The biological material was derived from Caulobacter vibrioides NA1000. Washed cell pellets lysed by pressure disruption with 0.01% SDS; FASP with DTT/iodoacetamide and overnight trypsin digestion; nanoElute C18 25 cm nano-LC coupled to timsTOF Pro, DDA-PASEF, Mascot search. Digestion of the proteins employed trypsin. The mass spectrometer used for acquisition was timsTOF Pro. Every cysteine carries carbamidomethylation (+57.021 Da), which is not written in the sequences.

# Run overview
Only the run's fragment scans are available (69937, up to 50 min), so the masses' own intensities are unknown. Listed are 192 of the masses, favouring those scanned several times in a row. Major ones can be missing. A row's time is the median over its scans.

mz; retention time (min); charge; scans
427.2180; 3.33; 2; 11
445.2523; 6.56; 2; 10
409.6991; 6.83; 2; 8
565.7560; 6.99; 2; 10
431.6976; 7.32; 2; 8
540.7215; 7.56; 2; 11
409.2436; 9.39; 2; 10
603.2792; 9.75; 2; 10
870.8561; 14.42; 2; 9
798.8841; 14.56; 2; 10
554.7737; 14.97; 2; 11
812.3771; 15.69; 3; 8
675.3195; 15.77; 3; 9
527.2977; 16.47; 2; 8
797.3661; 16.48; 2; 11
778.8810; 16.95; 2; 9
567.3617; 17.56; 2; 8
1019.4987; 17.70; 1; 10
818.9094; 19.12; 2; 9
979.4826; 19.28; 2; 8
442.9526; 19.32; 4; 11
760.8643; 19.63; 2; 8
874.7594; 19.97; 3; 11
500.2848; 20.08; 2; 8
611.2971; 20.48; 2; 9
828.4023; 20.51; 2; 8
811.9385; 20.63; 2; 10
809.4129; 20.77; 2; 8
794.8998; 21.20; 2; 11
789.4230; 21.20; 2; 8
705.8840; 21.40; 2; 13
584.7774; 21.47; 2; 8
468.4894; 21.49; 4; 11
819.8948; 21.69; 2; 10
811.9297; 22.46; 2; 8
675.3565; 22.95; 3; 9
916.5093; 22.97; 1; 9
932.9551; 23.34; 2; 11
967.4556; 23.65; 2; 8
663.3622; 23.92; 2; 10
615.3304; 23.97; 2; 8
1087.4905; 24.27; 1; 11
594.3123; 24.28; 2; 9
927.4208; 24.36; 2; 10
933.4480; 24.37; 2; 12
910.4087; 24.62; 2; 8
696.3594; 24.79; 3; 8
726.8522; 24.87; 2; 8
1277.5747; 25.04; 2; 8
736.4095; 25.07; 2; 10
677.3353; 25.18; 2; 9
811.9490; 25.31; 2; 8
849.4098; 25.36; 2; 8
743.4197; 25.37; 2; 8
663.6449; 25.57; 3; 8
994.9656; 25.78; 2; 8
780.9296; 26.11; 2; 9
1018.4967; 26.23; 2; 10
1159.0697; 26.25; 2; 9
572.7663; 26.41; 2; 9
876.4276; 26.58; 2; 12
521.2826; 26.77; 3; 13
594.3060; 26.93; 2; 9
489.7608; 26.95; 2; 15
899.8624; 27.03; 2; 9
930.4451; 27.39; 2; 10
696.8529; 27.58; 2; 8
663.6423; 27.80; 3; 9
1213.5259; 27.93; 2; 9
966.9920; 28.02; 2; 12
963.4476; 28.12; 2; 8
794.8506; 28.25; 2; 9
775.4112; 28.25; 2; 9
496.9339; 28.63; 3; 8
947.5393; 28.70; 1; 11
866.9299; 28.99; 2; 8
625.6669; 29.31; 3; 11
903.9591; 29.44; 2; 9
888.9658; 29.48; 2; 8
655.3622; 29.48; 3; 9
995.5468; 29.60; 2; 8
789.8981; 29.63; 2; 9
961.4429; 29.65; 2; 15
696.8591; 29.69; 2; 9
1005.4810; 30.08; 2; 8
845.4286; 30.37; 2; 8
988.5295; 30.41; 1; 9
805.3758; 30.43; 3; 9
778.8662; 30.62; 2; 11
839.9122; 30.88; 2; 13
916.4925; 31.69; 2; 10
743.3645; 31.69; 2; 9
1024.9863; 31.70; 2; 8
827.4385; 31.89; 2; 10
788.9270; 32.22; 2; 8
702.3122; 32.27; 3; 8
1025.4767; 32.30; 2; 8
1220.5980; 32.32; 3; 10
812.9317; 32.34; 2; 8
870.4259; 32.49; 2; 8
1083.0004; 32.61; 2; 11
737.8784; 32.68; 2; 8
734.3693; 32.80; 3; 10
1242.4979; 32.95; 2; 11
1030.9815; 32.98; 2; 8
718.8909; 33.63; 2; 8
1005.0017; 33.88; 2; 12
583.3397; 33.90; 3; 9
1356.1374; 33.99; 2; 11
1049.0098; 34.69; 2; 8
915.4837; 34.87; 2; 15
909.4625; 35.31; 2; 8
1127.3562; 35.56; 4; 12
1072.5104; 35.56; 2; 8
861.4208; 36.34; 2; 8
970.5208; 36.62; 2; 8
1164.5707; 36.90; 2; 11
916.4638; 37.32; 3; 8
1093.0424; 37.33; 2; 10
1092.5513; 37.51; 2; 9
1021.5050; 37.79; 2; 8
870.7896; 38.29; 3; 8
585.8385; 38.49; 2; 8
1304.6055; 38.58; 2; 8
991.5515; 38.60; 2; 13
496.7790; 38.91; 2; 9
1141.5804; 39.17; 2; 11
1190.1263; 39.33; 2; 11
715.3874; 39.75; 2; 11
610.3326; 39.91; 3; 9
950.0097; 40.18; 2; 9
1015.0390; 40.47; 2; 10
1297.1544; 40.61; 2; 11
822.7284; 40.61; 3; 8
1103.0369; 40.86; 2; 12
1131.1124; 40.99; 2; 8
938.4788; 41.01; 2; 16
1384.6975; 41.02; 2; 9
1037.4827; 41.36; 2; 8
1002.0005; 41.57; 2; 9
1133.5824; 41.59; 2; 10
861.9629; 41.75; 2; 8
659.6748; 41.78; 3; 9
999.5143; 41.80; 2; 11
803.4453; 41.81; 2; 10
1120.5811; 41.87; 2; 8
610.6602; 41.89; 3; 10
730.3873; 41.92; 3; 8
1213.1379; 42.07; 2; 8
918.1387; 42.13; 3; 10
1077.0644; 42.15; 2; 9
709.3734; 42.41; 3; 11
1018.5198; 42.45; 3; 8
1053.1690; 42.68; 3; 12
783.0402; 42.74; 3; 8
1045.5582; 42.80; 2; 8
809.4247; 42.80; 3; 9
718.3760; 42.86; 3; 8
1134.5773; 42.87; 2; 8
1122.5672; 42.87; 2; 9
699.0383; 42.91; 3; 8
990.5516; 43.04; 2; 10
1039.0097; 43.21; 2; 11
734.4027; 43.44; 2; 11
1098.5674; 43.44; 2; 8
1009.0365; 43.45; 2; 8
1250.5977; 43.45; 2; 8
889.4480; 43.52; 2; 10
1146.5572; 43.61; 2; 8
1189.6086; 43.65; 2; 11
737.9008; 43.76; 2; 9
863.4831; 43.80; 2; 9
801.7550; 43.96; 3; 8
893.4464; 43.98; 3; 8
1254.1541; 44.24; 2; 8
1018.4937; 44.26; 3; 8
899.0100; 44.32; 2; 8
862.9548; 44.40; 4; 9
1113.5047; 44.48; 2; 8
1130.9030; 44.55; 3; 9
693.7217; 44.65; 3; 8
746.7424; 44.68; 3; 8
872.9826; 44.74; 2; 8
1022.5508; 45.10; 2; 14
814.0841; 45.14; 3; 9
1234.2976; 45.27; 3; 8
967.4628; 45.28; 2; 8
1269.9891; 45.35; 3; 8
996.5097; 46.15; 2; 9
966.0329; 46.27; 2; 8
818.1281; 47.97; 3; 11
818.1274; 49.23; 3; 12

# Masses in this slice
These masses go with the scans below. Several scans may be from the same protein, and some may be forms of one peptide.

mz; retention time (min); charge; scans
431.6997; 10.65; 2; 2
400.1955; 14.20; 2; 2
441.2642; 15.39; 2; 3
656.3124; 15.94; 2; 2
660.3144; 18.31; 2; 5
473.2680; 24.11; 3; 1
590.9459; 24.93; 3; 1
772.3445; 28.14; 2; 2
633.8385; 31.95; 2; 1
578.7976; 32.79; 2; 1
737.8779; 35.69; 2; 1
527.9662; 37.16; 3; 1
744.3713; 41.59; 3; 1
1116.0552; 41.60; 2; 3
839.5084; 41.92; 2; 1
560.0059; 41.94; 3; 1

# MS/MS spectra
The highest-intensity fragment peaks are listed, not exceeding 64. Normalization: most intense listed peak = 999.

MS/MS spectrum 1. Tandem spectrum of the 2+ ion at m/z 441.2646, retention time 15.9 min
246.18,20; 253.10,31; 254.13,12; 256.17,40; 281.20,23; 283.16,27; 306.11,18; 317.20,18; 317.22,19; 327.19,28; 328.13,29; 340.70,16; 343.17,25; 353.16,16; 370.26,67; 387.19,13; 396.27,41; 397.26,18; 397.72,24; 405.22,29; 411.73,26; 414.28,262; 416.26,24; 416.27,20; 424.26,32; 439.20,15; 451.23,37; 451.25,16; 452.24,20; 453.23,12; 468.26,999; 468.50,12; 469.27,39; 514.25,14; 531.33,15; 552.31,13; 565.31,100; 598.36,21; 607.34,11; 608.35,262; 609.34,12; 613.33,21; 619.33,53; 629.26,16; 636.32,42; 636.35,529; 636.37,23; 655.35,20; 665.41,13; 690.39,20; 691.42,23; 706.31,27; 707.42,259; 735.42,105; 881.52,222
Likeliest peptide: RVPDPAVK (prob. 99%)
Source protein: Photosensory histidine protein kinase LovK (lovK, A0A0H3C379)
What each peak is: y2 = 246.18, y3 = 317.22, y4 = 414.28, b2 = 256.17, b4 = 468.26, b5 = 565.31, b5++ = 283.16, b6 = 636.35, b7 = 735.42, y6-H2O = 608.35, y7-H2O = 707.42, b4-NH3 = 451.23, b6-NH3 = 619.33

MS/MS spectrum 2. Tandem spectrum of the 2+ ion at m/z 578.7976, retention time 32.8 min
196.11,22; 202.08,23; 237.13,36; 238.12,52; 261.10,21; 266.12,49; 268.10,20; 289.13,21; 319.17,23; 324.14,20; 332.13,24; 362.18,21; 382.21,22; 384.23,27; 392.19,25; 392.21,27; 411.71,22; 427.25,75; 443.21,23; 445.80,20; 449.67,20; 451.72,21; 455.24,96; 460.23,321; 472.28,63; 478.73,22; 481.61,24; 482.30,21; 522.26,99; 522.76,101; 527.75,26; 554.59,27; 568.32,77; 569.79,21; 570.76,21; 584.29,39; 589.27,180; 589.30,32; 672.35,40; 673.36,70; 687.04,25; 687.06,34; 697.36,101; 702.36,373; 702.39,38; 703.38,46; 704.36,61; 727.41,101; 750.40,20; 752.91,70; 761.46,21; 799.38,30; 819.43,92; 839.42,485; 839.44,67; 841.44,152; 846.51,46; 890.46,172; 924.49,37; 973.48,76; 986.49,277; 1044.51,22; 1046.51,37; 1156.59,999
Likeliest peptide: LGFHLEPGMR (prob. 99%)
Source protein: Probable nicotinate-nucleotide adenylyltransferase (nadD, A0A0H3CBV3)
What each peak is: y4 = 460.23, y5 = 589.27, y6 = 702.36, y7 = 839.42, y8 = 986.49, y9++ = 522.26, b4 = 455.24, b5 = 568.32, b6 = 697.36, y2-NH3 = 289.13, y4-NH3 = 443.21, precursor-H2O++ = 569.79, precursor = 1156.59, y9++ iso1 = 522.76
Apparently also in the isolation window: TYAFAEPDIK (2+, m/z 577.79): y4 = 472.28, y6 = 672.35, y7 = 819.43, y8 = 890.46

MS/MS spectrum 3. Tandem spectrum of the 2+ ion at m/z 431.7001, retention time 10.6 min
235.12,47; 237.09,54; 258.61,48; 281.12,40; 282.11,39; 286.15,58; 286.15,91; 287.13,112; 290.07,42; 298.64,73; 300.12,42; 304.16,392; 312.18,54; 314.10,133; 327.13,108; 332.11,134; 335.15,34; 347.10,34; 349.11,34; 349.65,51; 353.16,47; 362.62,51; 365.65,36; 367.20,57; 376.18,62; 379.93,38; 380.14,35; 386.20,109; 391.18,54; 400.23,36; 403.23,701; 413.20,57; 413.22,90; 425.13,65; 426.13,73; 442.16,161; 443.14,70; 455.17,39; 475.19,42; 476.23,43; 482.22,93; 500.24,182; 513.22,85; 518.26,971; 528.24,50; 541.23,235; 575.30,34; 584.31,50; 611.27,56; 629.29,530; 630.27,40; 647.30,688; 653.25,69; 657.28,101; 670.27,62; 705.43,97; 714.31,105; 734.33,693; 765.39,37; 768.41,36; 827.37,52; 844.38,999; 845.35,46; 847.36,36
Likeliest peptide: QSEDVER (prob. 99%)
Source protein: Photosensory histidine protein kinase LovK (lovK, A0A0H3C379)
What each peak is: y2 = 304.16, y3 = 403.23, y4 = 518.26, y5 = 647.30, y6 = 734.33, y2-H2O = 286.15, y2-NH3 = 287.13, y3-NH3 = 386.20, y4-H2O = 500.24, y5-H2O = 629.29, y5-NH3 = 630.27, b3-H2O = 327.13, b4-H2O = 442.16, b4-NH3 = 443.14, b5-H2O = 541.23, b6-H2O = 670.27, SED-H2O internal = 314.10, SED internal = 332.11

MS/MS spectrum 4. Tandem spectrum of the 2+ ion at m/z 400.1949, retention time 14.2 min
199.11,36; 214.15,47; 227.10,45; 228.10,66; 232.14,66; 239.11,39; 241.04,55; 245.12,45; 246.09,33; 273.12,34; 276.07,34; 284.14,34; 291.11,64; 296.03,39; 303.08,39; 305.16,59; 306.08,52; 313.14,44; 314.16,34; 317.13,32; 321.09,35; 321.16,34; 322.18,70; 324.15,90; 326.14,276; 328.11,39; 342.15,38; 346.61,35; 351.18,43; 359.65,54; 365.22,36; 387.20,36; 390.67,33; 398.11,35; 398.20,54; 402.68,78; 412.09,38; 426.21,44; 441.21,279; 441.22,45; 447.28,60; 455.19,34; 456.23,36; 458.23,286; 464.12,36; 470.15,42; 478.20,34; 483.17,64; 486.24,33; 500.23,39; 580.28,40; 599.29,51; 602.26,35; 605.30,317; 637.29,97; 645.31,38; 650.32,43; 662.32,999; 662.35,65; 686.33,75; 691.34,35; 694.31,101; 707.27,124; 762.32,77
Likeliest peptide: HGFPEGR (prob. 99%)
Source protein: Photosensory histidine protein kinase LovK (lovK, A0A0H3C379)
What each peak is: y2 = 232.14, y4 = 458.23, y5 = 605.30, y6 = 662.32, b3 = 342.15, y4-NH3 = 441.21, b3-H2O = 324.15, a3 = 314.16, PE internal = 227.10

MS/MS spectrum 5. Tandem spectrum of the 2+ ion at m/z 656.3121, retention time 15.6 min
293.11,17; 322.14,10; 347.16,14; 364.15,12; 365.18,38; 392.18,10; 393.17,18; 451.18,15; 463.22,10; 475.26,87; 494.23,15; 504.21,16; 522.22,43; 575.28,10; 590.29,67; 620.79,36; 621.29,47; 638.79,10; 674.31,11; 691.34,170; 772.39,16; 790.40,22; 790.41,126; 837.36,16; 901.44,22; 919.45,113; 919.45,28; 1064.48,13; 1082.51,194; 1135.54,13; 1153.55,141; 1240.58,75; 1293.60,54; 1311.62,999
Likeliest peptide: ASAYEVTDKGDR (prob. 99%)
Source protein: LPS export ABC transporter periplasmic protein LptC (CCNA_01226, A0A0H3C7M2)
What each peak is: y3 = 347.16, y4 = 475.26, y5 = 590.29, y6 = 691.34, y7 = 790.40, y8 = 919.45, y9 = 1082.51, y10 = 1153.55, y11 = 1240.58, y11++ = 620.79, b4 = 393.17, b5 = 522.22, b6 = 621.29, b8 = 837.36, y6-NH3 = 674.31, y7-H2O = 772.39, y8-H2O = 901.44, y10-H2O = 1135.54, b5-H2O = 504.21, a4 = 365.18, a5 = 494.23, precursor = 1311.62, YE internal = 293.11, AYE internal = 364.15, YEV internal = 392.18, SAYE internal = 451.18, AYEV internal = 463.22

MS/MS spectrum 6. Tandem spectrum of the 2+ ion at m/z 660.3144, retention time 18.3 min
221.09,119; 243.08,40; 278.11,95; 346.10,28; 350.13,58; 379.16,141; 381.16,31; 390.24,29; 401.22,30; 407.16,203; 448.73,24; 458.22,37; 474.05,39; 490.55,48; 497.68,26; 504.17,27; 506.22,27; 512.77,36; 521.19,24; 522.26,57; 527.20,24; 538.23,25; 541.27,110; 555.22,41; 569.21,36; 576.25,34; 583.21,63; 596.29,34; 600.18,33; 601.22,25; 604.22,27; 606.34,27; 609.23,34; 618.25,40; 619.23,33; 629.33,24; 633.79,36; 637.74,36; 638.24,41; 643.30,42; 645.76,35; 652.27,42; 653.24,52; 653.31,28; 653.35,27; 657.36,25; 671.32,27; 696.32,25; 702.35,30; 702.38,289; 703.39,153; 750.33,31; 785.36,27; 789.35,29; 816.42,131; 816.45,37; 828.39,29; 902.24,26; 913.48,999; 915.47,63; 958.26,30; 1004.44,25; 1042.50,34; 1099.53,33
Likeliest peptide: GYGEPNPSQATAK (prob. 99%)
Source protein: LPS export ABC transporter periplasmic protein LptC (CCNA_01226, A0A0H3C7M2)
What each peak is: y4 = 390.24, y7 = 702.38, y8 = 816.42, y9 = 913.48, y11 = 1099.53, b2 = 221.09, b4 = 407.16, b6 = 618.25, y9-NH3++ = 448.73, y11-H2O++ = 541.27, b6-NH3 = 601.22, a4 = 379.16

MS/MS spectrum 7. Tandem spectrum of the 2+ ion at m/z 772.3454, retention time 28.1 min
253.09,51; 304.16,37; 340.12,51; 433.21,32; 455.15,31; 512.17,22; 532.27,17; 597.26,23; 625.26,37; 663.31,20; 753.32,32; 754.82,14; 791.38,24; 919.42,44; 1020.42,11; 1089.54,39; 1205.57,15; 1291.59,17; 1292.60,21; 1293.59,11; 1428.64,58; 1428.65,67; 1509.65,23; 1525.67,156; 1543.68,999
Likeliest peptide: DHSDGLQQMVEER (prob. 99%)
Source protein: Photosensory histidine protein kinase LovK (lovK, A0A0H3C379)
What each peak is: y2 = 304.16, y3 = 433.21, y4 = 532.27, y5 = 663.31, y6 = 791.38, y7 = 919.42, y9 = 1089.54, y11 = 1291.59, y12 = 1428.65, b2 = 253.09, b3 = 340.12, b4 = 455.15, b5 = 512.17, b6 = 625.26, b7 = 753.32, a6 = 597.26, precursor = 1543.68, y11 iso1 = 1292.60

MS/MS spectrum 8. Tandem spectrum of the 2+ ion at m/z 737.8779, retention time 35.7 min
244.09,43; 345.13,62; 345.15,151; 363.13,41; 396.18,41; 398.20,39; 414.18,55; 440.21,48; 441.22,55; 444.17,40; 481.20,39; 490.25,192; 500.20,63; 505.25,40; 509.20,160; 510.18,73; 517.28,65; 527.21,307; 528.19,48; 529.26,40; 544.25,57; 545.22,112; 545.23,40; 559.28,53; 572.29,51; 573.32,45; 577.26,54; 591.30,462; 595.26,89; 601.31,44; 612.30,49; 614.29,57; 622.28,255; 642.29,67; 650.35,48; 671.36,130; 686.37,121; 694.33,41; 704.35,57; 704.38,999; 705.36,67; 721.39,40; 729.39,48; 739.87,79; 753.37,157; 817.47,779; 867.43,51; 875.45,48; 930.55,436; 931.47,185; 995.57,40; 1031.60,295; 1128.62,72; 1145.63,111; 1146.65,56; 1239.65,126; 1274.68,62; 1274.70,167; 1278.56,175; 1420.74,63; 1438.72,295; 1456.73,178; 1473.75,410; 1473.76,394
Likeliest peptide: EAENTLLLTDEVK (prob. 90%)
Source protein: LPS export ABC transporter periplasmic protein LptC (CCNA_01226, A0A0H3C7M2)
What each peak is: y4 = 490.25, y5 = 591.30, y6 = 704.38, y7 = 817.47, y8 = 930.55, y9 = 1031.60, y10 = 1145.63, y10++ = 573.32, y11 = 1274.68, b4 = 444.17, b5 = 545.22, y6-H2O = 686.37, y10-NH3 = 1128.62, b5-H2O = 527.21, b5-NH3 = 528.19, b7-H2O = 753.37, b8-NH3 = 867.43, precursor-NH3++ = 729.39

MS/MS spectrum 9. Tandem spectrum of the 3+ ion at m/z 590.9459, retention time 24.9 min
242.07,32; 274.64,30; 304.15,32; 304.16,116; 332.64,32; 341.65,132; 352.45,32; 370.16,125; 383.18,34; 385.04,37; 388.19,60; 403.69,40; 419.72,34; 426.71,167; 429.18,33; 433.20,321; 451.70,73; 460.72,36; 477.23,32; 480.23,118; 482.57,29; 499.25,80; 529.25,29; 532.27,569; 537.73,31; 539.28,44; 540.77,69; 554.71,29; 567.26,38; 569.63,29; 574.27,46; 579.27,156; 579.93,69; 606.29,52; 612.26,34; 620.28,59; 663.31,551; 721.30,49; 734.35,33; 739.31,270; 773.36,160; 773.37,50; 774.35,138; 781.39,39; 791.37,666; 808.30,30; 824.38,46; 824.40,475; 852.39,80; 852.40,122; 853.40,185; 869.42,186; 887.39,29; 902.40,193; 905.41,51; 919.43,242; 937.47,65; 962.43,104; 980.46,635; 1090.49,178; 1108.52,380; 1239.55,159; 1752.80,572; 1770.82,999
Against scan 7, this peptide measures about 227.14 Da heavier. The peaks in common include scan 7's y2, y3, y4, y5, y6 and y7. Moved by the same mass: scan 7's b2 to 480.23 (b4 here), b3 to 567.26 (b5 here), b5 to 739.31 (b7 here), b6 to 852.40 (b8 here), b7 to 980.46 (b9 here).
Likeliest peptide: ARDHSDGLQQMVEER (prob. 99%)
Source protein: Photosensory histidine protein kinase LovK (lovK, A0A0H3C379)
What each peak is: y2 = 304.16, y3 = 433.20, y4 = 532.27, y5 = 663.31, y6 = 791.37, y7 = 919.43, b4 = 480.23, b5 = 567.26, b6++ = 341.65, b7 = 739.31, b7++ = 370.16, b8 = 852.40, b8++ = 426.71, b9 = 980.46, b10 = 1108.52, b11 = 1239.55, b11++ = 620.28, b13++ = 734.35, y6-H2O = 773.36, y6-NH3 = 774.35, y7-NH3 = 902.40, y7-NH3++ = 451.70, b6-H2O++ = 332.64, b7-H2O = 721.30, b9-H2O = 962.43, b10-H2O = 1090.49, a8 = 824.40, precursor = 1770.82

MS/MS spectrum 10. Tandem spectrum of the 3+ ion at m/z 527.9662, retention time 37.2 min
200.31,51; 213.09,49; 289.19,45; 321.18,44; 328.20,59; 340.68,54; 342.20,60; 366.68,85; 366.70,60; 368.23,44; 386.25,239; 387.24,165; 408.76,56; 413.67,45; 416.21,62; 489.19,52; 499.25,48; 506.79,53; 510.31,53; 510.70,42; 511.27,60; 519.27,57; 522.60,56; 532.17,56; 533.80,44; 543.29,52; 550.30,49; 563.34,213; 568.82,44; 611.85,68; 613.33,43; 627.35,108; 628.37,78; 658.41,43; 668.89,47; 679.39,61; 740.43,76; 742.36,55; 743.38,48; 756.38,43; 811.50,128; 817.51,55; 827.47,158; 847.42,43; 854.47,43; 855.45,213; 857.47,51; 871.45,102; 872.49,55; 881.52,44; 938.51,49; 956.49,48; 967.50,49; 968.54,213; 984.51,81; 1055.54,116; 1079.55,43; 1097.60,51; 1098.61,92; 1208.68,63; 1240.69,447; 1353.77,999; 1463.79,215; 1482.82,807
Likeliest peptide: VELDLERVEIPAAK (prob. 99%)
Source protein: Photosensory histidine protein kinase LovK (lovK, A0A0H3C379)
What each peak is: y3 = 289.19, y6 = 628.37, y9++ = 506.79, y10++ = 563.34, y11 = 1240.69, y12 = 1353.77, y13 = 1482.82, b3 = 342.20, b7 = 855.45, y4-H2O = 368.23, y11-H2O++ = 611.85

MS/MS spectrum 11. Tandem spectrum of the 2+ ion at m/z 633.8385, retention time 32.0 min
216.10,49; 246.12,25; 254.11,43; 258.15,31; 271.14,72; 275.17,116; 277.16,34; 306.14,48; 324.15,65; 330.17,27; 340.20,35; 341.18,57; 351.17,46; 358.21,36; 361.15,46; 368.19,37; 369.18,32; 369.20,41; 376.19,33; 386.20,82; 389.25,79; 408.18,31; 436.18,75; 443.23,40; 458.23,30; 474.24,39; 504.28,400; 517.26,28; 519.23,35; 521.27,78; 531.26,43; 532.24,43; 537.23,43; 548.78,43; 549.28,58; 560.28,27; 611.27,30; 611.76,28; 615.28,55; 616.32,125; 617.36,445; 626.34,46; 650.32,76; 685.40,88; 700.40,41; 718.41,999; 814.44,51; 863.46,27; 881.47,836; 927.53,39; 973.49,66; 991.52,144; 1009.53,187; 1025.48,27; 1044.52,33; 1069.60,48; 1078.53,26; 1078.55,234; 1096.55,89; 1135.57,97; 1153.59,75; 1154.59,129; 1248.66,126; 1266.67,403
Likeliest peptide: LGSQYTIDTLR (prob. 99%)
Source protein: Probable nicotinate-nucleotide adenylyltransferase (nadD, A0A0H3CBV3)
What each peak is: y3 = 389.25, y4 = 504.28, y5 = 617.36, y6 = 718.41, y7 = 881.47, y8 = 1009.53, y9 = 1096.55, y9++ = 548.78, y10 = 1153.59, b3 = 258.15, b4 = 386.20, b5 = 549.28, b6 = 650.32, y6-H2O = 700.40, y7-H2O = 863.46, y8-H2O = 991.52, y9-H2O = 1078.55, y10-H2O = 1135.57, b4-H2O = 368.19, b4-NH3 = 369.18, b5-H2O = 531.26, b5-NH3 = 532.24, a4 = 358.21, a5 = 521.27, precursor = 1266.67, TID internal = 330.17

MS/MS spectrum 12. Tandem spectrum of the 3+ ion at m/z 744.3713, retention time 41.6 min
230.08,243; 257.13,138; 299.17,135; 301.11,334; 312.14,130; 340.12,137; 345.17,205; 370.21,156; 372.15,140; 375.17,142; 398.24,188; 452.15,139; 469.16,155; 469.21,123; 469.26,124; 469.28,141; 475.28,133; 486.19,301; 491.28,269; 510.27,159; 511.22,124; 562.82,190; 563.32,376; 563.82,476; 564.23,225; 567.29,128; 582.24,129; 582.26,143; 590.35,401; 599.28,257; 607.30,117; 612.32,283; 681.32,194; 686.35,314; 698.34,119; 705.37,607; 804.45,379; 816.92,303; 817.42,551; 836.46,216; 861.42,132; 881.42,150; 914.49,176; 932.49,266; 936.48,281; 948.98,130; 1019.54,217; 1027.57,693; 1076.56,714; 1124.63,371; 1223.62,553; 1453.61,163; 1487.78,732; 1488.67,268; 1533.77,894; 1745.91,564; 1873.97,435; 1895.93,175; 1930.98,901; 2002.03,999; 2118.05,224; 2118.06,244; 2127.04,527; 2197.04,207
Likeliest peptide: NDAGQLVYFFGSQVDVTDKK (prob. 99%)
Source protein: Photosensory histidine protein kinase LovK (lovK, A0A0H3C379)
What each peak is: y4 = 491.28, y5 = 590.35, y6 = 705.37, y7 = 804.45, y8 = 932.49, y9 = 1019.54, y9++ = 510.27, y10 = 1076.56, y11 = 1223.62, y11++ = 612.32, y13 = 1533.77, y14++ = 816.92, y15 = 1745.91, y16 = 1873.97, y17 = 1930.98, y18 = 2002.03, b2 = 230.08, b3 = 301.11, b5 = 486.19, b6 = 599.28, b7 = 698.34, y8-H2O = 914.49, b4-H2O = 340.12, b5-NH3 = 469.16, b6-NH3 = 582.26, b7-NH3 = 681.32, GQL internal = 299.17, DAGQ internal = 372.15, GQLV internal = 398.24, y14++ iso1 = 817.42

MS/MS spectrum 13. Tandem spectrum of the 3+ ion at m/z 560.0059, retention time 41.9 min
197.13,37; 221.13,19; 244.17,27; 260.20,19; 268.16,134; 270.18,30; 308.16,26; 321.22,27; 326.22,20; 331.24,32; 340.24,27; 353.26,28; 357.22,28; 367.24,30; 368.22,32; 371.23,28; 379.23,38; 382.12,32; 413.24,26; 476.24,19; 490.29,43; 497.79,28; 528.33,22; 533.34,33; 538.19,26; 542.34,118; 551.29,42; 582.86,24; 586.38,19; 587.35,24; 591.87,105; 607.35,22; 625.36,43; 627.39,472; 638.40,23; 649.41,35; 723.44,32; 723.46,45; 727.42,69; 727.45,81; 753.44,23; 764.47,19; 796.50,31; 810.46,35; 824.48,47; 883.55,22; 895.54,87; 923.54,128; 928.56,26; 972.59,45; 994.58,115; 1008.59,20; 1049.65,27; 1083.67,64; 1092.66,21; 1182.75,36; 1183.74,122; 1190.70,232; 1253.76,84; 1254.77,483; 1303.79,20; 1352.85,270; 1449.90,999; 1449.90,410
Likeliest peptide: EVPVAVISRPWIALK (prob. 99%)
Source protein: Probable nicotinate-nucleotide adenylyltransferase (nadD, A0A0H3CBV3)
What each peak is: y2 = 260.20, y3 = 331.24, y6 = 727.45, y7 = 883.55, y9 = 1083.67, y9++ = 542.34, y10 = 1182.75, y10++ = 591.87, y11 = 1253.76, y11++ = 627.39, y12 = 1352.85, y13 = 1449.90, y9-H2O++ = 533.34, y10-H2O++ = 582.86, b3-H2O = 308.16, VP internal = 197.13, VAV internal = 270.18

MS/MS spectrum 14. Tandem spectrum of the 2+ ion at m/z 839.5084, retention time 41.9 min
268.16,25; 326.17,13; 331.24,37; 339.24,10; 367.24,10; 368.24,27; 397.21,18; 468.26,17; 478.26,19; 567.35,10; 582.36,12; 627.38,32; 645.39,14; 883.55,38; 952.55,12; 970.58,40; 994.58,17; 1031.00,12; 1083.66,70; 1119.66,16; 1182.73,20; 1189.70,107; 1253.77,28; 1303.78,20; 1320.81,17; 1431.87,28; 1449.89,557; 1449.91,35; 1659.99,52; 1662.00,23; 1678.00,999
The same neutral mass as scan 13, at another charge and at about the same time. The peaks in common include scan 13's y3, y7, y9, y10, y11, y11++ and y13.
Likeliest peptide: EVPVAVISRPWIALK (prob. 99%)
Source protein: Probable nicotinate-nucleotide adenylyltransferase (nadD, A0A0H3CBV3)
What each peak is: y3 = 331.24, y7 = 883.55, y8 = 970.58, y9 = 1083.66, y10 = 1182.73, y11 = 1253.77, y11++ = 627.38, y13 = 1449.89, b3 = 326.17, y8-H2O = 952.55, y13-H2O = 1431.87, b5-H2O = 478.26, precursor = 1678.00, PVA internal = 268.16, PVAVIS internal = 567.35

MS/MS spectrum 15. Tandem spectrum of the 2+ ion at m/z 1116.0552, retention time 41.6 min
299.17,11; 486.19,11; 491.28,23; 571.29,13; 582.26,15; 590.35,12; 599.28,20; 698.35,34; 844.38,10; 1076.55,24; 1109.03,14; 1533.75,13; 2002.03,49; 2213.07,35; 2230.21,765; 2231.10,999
The same neutral mass as scan 12, in a different charge state and at about the same time. Shared peaks include scan 12's b5, b6, b7, y4, y5, y10, y13 and y18.
Likeliest peptide: NDAGQLVYFFGSQVDVTDKK (prob. 90%)
Source protein: Photosensory histidine protein kinase LovK (lovK, A0A0H3C379)
What each peak is: y4 = 491.28, y5 = 590.35, y10 = 1076.55, y13 = 1533.75, y18 = 2002.03, b5 = 486.19, b6 = 599.28, b7 = 698.35, b6-NH3 = 582.26, b8-NH3 = 844.38, a6 = 571.29, precursor = 2231.10

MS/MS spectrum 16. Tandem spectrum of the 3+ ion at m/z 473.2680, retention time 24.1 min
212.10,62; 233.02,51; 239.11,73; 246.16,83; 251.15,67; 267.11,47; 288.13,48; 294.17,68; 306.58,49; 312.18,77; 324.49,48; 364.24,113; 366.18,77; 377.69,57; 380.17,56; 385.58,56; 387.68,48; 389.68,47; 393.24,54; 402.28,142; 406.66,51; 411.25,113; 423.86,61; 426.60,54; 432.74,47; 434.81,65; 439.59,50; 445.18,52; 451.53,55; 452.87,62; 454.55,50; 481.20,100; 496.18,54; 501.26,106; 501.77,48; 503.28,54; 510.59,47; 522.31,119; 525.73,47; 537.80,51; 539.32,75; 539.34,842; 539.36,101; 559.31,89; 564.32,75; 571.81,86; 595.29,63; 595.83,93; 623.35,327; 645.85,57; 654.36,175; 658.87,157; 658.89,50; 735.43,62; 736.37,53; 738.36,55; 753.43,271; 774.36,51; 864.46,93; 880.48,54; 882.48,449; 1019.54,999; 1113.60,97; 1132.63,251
Likeliest peptide: TALLHEVDHRVK (prob. 99%)
Source protein: Photosensory histidine protein kinase LovK (lovK, A0A0H3C379)
What each peak is: y3 = 402.28, y4 = 539.34, y5 = 654.36, y6 = 753.43, y7 = 882.48, y8 = 1019.54, y9 = 1132.63, y10++ = 623.35, y11++ = 658.87, y11+++ = 439.59, y4-NH3 = 522.31, y6-H2O = 735.43, y7-H2O = 864.46, y7-H2O++ = 432.74, y8-H2O++ = 501.26, HE-CO internal = 239.11, LH internal = 251.15, HE internal = 267.11, HEV internal = 366.18, HRV internal = 393.24, HEVD internal = 481.20

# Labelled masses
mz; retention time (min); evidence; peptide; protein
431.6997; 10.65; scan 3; QSEDVER; lovK
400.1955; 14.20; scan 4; HGFPEGR; lovK
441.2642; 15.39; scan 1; RVPDPAVK; lovK
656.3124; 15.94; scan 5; ASAYEVTDKGDR; LPS export ABC transporter periplasmic protein LptC (A0A0H3C7M2)
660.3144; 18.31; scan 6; GYGEPNPSQATAK; LPS export ABC transporter periplasmic protein LptC (A0A0H3C7M2)
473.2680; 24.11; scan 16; TALLHEVDHRVK; lovK
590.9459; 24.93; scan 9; ARDHSDGLQQMVEER; lovK
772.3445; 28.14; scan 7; DHSDGLQQMVEER; lovK
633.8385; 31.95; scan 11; LGSQYTIDTLR; nadD
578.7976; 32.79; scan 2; LGFHLEPGMR; nadD
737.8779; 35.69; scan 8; EAENTLLLTDEVK; LPS export ABC transporter periplasmic protein LptC (A0A0H3C7M2)
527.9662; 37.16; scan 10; VELDLERVEIPAAK; lovK
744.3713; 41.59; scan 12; NDAGQLVYFFGSQVDVTDKK; lovK
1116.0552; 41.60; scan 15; NDAGQLVYFFGSQVDVTDKK; lovK
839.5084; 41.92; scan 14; EVPVAVISRPWIALK; nadD
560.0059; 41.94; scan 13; EVPVAVISRPWIALK; nadD

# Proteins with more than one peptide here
- Scans 1, 3, 4, 7, 9, 10, 12, 15 and 16: 8 peptides of Photosensory histidine protein kinase LovK (lovK, A0A0H3C379). These scans cover residues 121-140, 146-160, 172-183, 199-206, 228-234, 259-272 and 290-296 of its 368 residues.
- Scans 2, 11, 13 and 14: 3 peptides of Probable nicotinate-nucleotide adenylyltransferase (nadD, A0A0H3CBV3). These scans cover residues 21-30, 105-115 and 150-164 of its 216 residues.
- Scans 5, 6 and 8: 3 peptides of LPS export ABC transporter periplasmic protein LptC (CCNA_01226, A0A0H3C7M2). These scans cover residues 114-126, 132-144 and 184-195 of its 210 residues.